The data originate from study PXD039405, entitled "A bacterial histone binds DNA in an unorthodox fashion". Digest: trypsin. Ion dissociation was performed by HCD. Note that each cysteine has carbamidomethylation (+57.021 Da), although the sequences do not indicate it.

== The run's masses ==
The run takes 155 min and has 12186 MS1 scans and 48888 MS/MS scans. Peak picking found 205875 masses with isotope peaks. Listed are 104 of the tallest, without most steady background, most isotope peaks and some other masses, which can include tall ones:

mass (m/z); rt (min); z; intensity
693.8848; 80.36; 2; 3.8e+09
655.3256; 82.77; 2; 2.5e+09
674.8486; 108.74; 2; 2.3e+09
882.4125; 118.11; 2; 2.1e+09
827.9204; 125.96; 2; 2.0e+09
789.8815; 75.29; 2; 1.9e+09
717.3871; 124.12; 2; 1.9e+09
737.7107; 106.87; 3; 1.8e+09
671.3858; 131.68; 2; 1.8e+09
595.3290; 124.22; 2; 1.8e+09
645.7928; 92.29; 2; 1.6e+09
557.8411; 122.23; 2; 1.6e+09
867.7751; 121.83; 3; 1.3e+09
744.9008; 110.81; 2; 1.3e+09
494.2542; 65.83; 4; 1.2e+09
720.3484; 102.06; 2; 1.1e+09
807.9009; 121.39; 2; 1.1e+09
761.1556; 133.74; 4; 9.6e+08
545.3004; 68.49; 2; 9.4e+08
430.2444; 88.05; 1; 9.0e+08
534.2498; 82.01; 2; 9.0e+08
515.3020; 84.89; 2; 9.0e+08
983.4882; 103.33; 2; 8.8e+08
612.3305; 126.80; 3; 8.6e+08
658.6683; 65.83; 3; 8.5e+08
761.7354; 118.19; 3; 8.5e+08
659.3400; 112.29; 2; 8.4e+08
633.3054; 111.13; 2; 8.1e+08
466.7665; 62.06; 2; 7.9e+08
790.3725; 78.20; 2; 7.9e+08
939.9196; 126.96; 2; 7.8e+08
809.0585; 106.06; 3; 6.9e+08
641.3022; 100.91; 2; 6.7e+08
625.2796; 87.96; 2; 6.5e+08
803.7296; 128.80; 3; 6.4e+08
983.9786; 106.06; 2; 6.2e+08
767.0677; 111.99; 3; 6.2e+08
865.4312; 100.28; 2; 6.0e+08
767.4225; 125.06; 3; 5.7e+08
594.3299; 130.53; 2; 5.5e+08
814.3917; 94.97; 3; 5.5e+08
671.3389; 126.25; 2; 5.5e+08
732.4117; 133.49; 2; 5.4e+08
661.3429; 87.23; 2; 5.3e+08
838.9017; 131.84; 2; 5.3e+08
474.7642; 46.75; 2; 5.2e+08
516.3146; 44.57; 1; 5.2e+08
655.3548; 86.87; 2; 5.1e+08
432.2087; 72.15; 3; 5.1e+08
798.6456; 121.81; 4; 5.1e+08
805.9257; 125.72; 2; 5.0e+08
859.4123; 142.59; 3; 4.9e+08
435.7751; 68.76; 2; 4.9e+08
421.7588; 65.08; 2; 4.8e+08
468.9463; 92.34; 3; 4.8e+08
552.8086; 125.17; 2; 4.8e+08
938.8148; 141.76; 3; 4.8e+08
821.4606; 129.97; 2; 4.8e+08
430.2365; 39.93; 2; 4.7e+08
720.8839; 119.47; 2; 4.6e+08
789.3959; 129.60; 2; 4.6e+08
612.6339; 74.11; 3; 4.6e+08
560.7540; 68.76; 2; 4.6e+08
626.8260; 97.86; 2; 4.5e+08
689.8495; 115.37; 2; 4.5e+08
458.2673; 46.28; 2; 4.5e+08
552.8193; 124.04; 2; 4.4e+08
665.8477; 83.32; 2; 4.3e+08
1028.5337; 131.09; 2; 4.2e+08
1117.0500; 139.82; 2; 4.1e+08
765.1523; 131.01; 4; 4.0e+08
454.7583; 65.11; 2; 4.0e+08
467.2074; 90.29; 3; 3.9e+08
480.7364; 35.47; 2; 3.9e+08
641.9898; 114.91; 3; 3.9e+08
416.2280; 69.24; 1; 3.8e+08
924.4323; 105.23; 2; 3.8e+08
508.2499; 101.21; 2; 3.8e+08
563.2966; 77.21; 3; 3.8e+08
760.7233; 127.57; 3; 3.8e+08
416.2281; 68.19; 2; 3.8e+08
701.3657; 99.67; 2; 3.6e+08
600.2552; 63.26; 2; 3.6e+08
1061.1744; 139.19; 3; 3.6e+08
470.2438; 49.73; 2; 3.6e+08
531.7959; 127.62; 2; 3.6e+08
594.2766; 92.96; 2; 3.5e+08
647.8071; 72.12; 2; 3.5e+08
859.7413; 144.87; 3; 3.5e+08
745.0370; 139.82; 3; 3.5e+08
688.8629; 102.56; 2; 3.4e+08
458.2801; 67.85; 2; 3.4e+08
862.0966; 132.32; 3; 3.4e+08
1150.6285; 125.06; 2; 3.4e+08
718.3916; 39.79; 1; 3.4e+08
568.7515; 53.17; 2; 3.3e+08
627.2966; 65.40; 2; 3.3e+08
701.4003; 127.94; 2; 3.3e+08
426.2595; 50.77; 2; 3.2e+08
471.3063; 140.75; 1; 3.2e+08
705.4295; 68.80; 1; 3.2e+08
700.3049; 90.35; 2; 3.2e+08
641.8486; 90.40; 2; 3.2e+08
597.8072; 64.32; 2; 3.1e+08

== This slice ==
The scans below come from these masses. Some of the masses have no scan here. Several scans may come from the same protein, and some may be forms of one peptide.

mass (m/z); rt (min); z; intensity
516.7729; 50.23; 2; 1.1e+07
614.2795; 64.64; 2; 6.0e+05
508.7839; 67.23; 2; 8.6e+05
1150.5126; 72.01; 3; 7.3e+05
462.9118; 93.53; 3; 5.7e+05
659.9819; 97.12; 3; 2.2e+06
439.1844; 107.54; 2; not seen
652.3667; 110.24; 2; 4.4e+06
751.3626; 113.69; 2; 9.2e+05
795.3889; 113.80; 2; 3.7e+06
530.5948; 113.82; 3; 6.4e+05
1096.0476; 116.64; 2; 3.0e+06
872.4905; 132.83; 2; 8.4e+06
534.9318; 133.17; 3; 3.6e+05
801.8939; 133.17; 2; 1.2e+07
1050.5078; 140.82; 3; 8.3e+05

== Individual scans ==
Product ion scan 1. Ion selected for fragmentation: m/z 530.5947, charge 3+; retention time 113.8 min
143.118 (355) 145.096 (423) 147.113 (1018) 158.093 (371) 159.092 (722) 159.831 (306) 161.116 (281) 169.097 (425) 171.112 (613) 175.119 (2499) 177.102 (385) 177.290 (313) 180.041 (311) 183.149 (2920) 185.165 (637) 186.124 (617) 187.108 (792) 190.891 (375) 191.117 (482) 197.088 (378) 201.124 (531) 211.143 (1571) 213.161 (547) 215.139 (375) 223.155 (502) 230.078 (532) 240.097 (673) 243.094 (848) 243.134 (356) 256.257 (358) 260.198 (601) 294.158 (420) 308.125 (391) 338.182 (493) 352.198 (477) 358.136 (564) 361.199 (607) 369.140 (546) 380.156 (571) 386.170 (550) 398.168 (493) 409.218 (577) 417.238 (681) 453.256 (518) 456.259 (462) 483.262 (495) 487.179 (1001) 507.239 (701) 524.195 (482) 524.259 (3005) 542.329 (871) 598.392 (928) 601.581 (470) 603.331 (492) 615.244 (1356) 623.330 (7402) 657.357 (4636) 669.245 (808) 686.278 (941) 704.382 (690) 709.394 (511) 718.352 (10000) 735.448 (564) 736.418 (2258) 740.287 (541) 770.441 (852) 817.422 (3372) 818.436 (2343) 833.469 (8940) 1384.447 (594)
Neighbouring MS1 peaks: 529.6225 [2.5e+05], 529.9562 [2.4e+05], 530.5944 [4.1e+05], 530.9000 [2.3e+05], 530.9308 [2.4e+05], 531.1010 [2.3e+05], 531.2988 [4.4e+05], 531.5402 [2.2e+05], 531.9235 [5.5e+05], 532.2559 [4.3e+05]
Top hit: DNQEQAAPIVYWR (0.99)
Protein: Ribosomal RNA small subunit methyltransferase G 3 (rsmG3, Q6MGL7)
What each peak is:
- 158.093: y1-NH3
- 159.092: imm(W)
- 175.119: y1
- 230.078: b2
- 358.136: b3
- 361.199: y2
- 386.170: internal-QEQ
- 417.238: y6^2
- 487.179: b4
- 507.239: y3-NH3
- 524.259: y3
- 615.244: b5
- 623.330: y4
- 669.245: b6-NH3
- 686.278: b6
- 736.418: y5
- 740.287: b7-NH3
- 833.469: y6

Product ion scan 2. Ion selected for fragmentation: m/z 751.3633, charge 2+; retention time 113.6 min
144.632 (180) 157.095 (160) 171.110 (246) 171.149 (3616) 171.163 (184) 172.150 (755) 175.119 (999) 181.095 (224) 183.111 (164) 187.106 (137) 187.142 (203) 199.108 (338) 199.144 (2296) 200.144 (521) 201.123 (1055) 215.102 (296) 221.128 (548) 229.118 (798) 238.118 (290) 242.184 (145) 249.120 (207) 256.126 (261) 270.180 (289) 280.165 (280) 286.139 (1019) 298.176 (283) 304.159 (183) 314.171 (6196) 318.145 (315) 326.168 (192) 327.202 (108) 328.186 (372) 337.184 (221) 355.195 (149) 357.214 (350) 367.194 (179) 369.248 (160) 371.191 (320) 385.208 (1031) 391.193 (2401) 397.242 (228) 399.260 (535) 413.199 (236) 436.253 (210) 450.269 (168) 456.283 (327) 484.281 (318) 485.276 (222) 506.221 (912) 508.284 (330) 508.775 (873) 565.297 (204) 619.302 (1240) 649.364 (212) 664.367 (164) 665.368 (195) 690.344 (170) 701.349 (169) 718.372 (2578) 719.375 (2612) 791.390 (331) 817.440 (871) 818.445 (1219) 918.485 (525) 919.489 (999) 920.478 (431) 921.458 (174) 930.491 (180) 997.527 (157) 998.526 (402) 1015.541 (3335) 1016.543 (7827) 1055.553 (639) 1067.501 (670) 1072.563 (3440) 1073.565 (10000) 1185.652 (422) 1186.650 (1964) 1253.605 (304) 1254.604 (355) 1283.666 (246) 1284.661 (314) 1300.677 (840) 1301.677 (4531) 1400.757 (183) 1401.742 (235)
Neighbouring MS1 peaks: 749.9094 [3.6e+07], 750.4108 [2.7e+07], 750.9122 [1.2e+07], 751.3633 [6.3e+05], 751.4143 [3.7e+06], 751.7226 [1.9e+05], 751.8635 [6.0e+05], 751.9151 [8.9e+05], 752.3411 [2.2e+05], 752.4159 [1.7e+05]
Top hit: TFSVFETGESLER (0.90)
Protein: Protein nucleotidyltransferase YdiU (ydiU, Q6MM45)
What each peak is:
- 175.119: y1
- 221.128: a2
- 249.120: b2
- 304.159: y2
- 318.145: b3-H2O
- 690.344: y6
- 791.390: y7
- 1067.501: y9
- 1253.605: y11
- 1254.604: y11 isotope
Probably mixed in: VVDLGPTVVLDSER (2+), giving b2 199.144, b3 314.171, y3 391.193, y4 506.221, y5 619.302, y6 718.372, y7 817.440, y8 918.485, y9 1015.541, y10 1072.563, y11 1185.652, y12 1300.677

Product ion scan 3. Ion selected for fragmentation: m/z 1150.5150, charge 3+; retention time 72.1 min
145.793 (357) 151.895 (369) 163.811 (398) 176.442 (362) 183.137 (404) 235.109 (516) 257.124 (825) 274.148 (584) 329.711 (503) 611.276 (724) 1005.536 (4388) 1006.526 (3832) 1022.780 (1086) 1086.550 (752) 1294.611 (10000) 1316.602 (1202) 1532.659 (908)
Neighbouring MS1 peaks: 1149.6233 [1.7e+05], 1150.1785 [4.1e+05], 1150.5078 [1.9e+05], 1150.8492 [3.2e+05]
Top hit: unidentified

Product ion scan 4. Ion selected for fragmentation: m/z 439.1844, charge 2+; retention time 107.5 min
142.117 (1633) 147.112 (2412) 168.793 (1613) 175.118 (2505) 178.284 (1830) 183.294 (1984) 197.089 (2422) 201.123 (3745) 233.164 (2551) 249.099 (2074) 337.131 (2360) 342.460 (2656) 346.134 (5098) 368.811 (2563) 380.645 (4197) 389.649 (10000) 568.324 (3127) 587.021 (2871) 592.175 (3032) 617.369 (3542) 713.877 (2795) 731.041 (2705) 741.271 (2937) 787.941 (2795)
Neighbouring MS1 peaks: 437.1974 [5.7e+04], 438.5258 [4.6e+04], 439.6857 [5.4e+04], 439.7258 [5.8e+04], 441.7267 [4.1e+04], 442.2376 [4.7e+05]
Top hit: no confident match

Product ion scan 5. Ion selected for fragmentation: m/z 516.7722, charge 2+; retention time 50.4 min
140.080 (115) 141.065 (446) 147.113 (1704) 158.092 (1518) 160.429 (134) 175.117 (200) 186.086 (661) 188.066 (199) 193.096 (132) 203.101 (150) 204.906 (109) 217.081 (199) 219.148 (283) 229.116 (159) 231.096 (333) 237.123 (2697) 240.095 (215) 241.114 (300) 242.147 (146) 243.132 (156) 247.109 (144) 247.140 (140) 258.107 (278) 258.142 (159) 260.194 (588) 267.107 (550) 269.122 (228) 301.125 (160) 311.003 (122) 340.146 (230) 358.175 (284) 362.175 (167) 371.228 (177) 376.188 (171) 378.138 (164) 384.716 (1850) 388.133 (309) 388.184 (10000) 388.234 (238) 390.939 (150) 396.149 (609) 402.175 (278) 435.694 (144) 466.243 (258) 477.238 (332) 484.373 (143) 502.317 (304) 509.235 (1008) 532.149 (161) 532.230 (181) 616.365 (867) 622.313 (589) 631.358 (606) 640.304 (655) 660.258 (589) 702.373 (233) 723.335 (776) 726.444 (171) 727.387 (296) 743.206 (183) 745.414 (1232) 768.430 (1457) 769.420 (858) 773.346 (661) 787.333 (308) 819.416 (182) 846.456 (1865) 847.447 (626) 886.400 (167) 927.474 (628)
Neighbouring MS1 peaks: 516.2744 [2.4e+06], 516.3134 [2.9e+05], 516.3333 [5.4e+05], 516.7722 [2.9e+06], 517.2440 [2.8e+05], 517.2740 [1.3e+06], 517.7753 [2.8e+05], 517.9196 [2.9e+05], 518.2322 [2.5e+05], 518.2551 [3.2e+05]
Top hit: TYHEELLK (0.99)
Protein: Ribosomal RNA small subunit methyltransferase G 3 (rsmG3, Q6MGL7)
What each peak is:
- 147.113: y1
- 237.123: a2
- 247.109: b2-H2O
- 260.194: y2
- 378.138: internal-HEE-H2O
- 384.716: y6^2
- 396.149: internal-HEE
- 402.175: b3
- 466.243: y7^2
- 502.317: y4
- 509.235: internal-HEEL
- 631.358: y5
- 660.258: b5
- 768.430: y6
- 773.346: b6

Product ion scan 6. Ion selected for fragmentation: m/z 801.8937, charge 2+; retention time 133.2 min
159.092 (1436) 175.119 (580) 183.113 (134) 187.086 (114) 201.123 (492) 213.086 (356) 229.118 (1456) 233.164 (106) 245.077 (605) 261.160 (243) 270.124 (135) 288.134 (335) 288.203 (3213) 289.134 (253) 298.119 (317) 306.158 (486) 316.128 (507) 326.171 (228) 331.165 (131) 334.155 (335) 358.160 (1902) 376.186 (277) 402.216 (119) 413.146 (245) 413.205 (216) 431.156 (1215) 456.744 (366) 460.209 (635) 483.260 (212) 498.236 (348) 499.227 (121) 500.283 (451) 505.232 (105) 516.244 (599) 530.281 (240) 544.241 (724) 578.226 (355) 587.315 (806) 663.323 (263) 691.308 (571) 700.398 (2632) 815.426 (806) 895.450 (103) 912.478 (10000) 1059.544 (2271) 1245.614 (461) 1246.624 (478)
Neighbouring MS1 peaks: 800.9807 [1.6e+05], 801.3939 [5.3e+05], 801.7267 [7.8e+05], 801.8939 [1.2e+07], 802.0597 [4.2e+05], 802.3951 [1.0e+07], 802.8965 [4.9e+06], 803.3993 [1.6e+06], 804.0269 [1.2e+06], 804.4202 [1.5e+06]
Top hit: IDEWFPDLSPDLR (0.99)
Protein: Ribosomal RNA small subunit methyltransferase G 3 (rsmG3, Q6MGL7)
What each peak is:
- 159.092: imm(W)
- 175.119: y1
- 201.123: a2
- 213.086: internal-PD
- 229.118: b2
- 245.077: internal-DE
- 288.134: internal-EW-CO
- 288.203: y2
- 298.119: internal-EW-H2O
- 306.158: internal-WF-CO
- 316.128: internal-EW
- 326.171: internal-PDL
- 334.155: internal-WF
- 358.160: b3
- 413.146: internal-DEW-H2O
- 413.205: internal-PDLS
- 431.156: internal-DEW
- 456.744: y8^2
- 483.260: y4-NH3
- 500.283: y4
- 516.244: a4
- 530.281: y9^2
- 544.241: b4
- 578.226: internal-DEWF
- 587.315: y5
- 691.308: b5
- 700.398: y6
- 815.426: y7
- 895.450: y8-NH3
- 912.478: y8
- 1059.544: y9

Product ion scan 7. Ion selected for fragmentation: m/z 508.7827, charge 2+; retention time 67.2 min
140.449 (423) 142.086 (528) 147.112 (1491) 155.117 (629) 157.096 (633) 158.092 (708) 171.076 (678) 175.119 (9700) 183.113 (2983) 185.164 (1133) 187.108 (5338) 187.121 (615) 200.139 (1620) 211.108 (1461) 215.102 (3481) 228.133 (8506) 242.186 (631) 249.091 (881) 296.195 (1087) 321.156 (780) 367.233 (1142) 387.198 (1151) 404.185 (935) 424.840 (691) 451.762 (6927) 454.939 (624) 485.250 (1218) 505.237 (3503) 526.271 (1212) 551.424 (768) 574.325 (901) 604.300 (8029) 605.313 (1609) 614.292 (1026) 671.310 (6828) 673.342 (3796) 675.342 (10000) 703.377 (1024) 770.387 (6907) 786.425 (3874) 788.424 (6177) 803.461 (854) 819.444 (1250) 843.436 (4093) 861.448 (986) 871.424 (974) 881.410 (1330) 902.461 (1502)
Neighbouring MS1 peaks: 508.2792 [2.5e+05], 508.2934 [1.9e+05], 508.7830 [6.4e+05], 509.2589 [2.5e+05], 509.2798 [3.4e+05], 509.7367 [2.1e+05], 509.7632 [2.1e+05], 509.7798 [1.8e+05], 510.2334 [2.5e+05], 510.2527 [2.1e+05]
Top hit: no confident match

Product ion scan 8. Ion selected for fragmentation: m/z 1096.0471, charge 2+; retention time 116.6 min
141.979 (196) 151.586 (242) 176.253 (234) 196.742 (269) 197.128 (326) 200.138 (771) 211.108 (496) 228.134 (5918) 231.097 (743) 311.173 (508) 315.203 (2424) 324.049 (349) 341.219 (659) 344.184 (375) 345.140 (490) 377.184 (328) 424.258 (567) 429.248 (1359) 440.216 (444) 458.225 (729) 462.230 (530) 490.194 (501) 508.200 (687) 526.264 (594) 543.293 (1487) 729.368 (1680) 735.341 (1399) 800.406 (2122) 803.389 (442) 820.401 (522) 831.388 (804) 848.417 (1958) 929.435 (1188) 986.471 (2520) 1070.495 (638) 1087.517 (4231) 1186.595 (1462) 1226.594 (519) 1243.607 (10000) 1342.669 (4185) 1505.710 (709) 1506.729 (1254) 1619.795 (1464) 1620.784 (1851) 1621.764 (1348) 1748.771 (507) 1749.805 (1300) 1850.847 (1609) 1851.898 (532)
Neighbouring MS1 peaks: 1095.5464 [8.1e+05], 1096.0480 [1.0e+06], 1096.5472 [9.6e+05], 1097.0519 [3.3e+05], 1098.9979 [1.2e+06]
Top hit: unknown

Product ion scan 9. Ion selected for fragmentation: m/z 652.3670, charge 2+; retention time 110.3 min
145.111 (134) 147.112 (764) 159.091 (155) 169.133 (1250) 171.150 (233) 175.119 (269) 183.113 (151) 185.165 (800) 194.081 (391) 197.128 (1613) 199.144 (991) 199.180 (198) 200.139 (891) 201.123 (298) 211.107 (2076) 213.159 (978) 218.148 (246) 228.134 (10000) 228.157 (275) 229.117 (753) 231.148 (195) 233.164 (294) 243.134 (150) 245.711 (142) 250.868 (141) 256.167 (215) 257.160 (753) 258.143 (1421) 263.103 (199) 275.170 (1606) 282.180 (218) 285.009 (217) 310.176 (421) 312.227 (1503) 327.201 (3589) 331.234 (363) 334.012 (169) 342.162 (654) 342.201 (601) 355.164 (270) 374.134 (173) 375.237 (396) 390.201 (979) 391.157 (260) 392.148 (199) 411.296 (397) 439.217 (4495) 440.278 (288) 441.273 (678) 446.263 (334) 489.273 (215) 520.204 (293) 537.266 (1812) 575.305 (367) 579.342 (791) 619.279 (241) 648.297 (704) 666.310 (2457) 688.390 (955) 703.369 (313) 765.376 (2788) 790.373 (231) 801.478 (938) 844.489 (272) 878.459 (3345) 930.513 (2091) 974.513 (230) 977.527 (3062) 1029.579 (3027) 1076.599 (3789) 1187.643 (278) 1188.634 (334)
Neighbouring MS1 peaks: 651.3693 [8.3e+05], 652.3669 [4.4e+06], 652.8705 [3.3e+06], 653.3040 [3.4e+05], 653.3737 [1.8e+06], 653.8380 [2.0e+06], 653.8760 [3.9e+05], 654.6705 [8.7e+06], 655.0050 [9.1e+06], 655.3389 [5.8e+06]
Top hit: VQVVLVEFDQK (0.99)
Protein: Ribosomal RNA small subunit methyltransferase G 3 (rsmG3, Q6MGL7)
What each peak is:
- 147.112: y1
- 171.150: internal-VV-CO
- 185.165: internal-VL-CO
- 199.144: internal-VV
- 200.139: a2
- 201.123: internal-VE-CO
- 211.107: b2-NH3
- 213.159: internal-VL
- 228.134: b2
- 229.117: internal-VE
- 257.160: y2-H2O
- 258.143: y2-NH3
- 263.103: internal-FD
- 275.170: y2
- 310.176: b3-NH3
- 312.227: internal-VVL
- 327.201: b3
- 342.201: internal-LVE
- 390.201: y3
- 411.296: internal-VVLV
- 441.273: internal-VLVE
- 489.273: y8^2
- 520.204: internal-EFDQ
- 537.266: y4
- 648.297: y5-H2O
- 666.310: y5
- 765.376: y6
- 878.459: y7
- 977.527: y8
- 1076.599: y9
- 1187.643: y10-NH3
Probably mixed in: FKVELIEDLAK (2+), giving y2 218.148, y3 331.234, b3 375.237, y4 446.263, y5 575.305, y6 688.390, y8 930.513, b8 974.513, y9 1029.579

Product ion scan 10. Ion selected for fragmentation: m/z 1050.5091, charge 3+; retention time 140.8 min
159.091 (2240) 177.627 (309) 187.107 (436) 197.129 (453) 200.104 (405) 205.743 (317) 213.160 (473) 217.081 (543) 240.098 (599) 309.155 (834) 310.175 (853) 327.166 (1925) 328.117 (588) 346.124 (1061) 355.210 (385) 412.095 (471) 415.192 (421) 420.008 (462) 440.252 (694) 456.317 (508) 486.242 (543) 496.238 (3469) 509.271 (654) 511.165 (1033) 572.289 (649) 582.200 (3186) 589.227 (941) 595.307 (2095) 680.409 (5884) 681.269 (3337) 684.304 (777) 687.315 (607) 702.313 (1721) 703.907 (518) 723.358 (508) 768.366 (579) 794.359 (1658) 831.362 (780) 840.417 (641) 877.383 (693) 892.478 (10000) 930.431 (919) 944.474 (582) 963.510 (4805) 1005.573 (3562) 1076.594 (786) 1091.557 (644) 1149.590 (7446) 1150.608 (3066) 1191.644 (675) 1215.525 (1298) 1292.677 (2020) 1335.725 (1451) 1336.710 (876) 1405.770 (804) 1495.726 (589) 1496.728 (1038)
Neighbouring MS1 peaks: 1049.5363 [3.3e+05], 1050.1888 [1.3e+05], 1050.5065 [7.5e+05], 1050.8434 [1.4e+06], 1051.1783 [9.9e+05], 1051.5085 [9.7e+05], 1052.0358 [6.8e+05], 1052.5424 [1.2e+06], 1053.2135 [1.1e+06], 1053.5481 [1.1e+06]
Top hit: SEEWGIEVGDIPTQLCSVWAPSLVGEYK (0.90)
Protein: Ribosomal RNA small subunit methyltransferase G 3 (rsmG3, Q6MGL7)
What each peak is:
- 159.091: imm(W)
- 187.107: internal-SV
- 213.160: internal-LV
- 217.081: b2
- 309.155: internal-PTQ-H2O
- 310.175: y2
- 327.166: internal-PTQ
- 328.117: b3-H2O
- 346.124: b3
- 440.252: internal-IPTQ
- 496.238: y4
- 589.227: b5
- 595.307: y5
- 684.304: b6-H2O
- 687.315: internal-PTQLCS
- 702.313: b6
- 831.362: b7
- 892.478: y8
- 930.431: b8
- 963.510: y9
- 1149.590: y10
- 1495.726: y13
- 1496.728: y13 isotope

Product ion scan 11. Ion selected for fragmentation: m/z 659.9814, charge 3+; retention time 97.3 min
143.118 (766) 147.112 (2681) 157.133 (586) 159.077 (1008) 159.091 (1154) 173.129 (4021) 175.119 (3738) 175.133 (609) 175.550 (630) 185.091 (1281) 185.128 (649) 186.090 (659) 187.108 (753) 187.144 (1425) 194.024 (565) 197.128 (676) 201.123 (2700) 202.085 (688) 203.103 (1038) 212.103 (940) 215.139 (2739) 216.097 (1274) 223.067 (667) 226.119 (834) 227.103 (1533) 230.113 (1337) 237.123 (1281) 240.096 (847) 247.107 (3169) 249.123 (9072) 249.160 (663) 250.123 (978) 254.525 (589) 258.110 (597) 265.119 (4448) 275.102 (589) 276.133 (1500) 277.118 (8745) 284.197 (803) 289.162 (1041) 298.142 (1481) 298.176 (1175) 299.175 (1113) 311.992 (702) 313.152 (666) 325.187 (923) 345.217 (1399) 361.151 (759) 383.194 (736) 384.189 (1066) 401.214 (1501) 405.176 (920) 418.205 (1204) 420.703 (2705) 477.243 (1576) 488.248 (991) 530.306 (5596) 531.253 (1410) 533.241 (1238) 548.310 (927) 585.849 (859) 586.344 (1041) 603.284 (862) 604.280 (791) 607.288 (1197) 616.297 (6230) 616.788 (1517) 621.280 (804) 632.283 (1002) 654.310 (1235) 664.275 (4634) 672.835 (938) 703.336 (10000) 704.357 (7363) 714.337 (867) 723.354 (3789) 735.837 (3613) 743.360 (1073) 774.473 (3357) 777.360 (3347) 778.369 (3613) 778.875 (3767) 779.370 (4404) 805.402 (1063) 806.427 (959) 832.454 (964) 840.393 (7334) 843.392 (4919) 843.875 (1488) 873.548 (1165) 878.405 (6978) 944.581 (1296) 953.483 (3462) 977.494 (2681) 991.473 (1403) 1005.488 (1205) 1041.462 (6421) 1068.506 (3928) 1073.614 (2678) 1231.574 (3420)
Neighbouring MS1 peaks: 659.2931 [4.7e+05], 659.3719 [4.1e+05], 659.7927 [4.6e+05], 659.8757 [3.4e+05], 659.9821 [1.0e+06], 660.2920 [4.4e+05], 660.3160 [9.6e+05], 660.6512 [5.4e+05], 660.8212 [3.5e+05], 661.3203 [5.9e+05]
Top hit: GAFEQTLYDLHSGASPER (0.99)
Protein: Protein nucleotidyltransferase YdiU (ydiU, Q6MM45)
What each peak is:
- 175.119: y1
- 216.097: internal-SGA
- 276.133: b3
- 313.152: internal-GASP
- 384.189: y3-NH3
- 401.214: y3
- 405.176: b4
- 420.703: y8^2
- 477.243: y9^2
- 488.248: y4
- 533.241: b5
- 607.288: y11-H2O^2
- 616.297: y6
- 654.310: parent-NH3^3
- 672.835: y12^2
- 703.336: y7
- 714.337: y13-H2O^2
- 723.354: y13^2
- 778.369: y14-H2O^2
- 778.875: y14-NH3^2
- 779.370: y14-NH3^2 isotope
- 840.393: y8
- 843.392: y15-NH3^2
- 953.483: y9
- 1068.506: y10
- 1231.574: y11

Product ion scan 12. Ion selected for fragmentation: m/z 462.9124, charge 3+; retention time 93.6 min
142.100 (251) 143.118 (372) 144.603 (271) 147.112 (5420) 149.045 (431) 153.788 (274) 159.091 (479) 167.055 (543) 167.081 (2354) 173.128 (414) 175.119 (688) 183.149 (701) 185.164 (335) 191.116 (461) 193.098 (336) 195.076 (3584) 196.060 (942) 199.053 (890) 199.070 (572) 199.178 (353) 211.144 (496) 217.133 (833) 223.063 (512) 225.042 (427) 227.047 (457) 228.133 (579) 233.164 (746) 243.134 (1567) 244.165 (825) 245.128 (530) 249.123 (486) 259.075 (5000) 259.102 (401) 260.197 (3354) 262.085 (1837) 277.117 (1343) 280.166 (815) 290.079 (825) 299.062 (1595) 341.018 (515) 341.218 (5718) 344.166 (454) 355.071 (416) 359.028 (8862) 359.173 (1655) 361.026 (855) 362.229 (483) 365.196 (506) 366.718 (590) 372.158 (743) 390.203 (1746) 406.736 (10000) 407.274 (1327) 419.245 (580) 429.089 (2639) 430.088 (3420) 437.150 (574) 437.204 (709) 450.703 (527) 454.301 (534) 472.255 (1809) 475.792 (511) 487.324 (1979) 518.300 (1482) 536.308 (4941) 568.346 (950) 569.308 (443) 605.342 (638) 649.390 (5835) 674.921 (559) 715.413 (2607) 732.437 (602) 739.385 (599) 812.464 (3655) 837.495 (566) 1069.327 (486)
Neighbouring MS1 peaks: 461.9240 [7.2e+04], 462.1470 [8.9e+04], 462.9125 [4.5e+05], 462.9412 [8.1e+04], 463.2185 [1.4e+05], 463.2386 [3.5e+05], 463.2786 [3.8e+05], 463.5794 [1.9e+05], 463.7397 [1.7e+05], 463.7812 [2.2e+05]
Top hit: CEFLNHVAGVLK (0.99)
Protein: Ribosomal RNA small subunit methyltransferase G 3 (rsmG3, Q6MGL7)
What each peak is:
- 147.112: y1
- 244.165: y5^2
- 260.197: y2
- 262.085: a2
- 290.079: b2
- 362.229: y7^2
- 419.245: y8^2
- 437.150: b3
- 450.703: b7^2
- 475.792: y9^2
- 487.324: y5
- 605.342: y11-NH3^2
- 837.495: y8
Probably mixed in: IPFNIPPK (2+), giving b2 211.144, y3 341.218, y4 454.301, b4 472.255, y5 568.346, y6 715.413, y7 812.464

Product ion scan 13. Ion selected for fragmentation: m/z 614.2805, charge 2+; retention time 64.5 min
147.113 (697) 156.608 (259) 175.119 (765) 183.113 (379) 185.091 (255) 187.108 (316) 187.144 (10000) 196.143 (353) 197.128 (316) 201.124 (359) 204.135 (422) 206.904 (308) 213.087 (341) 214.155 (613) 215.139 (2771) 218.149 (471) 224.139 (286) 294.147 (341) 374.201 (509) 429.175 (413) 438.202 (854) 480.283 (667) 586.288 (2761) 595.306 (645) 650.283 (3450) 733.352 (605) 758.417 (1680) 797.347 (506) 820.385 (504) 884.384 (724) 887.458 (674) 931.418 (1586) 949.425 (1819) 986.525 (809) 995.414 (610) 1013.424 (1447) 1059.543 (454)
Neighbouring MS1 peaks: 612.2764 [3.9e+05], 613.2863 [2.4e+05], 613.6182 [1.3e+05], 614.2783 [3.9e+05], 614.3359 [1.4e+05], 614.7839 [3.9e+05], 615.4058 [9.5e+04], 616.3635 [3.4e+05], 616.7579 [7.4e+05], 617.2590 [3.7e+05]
Top hit: TIESFPDGSM[+15.9949]K (0.99)
Protein: Ribosomal RNA small subunit methyltransferase G 3 (rsmG3, Q6MGL7)
What each peak is:
- 147.113: y1
- 185.091: internal-PD-CO
- 187.144: a2
- 197.128: b2-H2O
- 213.087: internal-PD
- 215.139: b2
- 294.147: y2
- 374.201: y4-CH4SO
- 438.202: y4
- 586.288: y6-CH4SO
- 650.283: y6
- 733.352: y7-CH4SO
- 797.347: y7
- 820.385: y8-CH4SO
- 884.384: y8
- 949.425: y9-CH4SO
- 995.414: y9-H2O
- 1013.424: y9

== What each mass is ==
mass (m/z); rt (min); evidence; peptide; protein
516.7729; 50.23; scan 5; TYHEELLK; rsmG3
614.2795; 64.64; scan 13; TIESFPDGSM[+15.9949]K; rsmG3
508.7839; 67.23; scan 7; unknown; -
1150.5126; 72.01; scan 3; unknown; -
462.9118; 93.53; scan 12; CEFLNHVAGVLK; rsmG3
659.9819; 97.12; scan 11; GAFEQTLYDLHSGASPER; ydiU
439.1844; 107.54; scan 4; unknown; -
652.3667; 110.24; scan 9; VQVVLVEFDQK; rsmG3
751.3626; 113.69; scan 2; TFSVFETGESLER; ydiU
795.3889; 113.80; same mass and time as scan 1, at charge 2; DNQEQAAPIVYWR; rsmG3
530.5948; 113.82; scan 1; DNQEQAAPIVYWR; rsmG3
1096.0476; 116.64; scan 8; unknown; -
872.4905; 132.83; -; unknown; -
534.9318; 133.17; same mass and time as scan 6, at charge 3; IDEWFPDLSPDLR; rsmG3
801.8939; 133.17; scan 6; IDEWFPDLSPDLR; rsmG3
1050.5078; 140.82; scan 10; SEEWGIEVGDIPTQLCSVWAPSLVGEYK; rsmG3

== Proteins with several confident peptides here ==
- Scans 1, 5, 6, 9, 10, 12 and 13: 7 peptides of Ribosomal RNA small subunit methyltransferase G 3 (rsmG3, Q6MGL7). These scans cover residues 3-28, 33-40, 102-112, 114-125, 135-145 and 177-204 of its 221 residues.
- Scans 2 and 11: 2 peptides of Protein nucleotidyltransferase YdiU (ydiU, Q6MM45). These scans cover residues 177-189 and 400-417 of its 499 residues.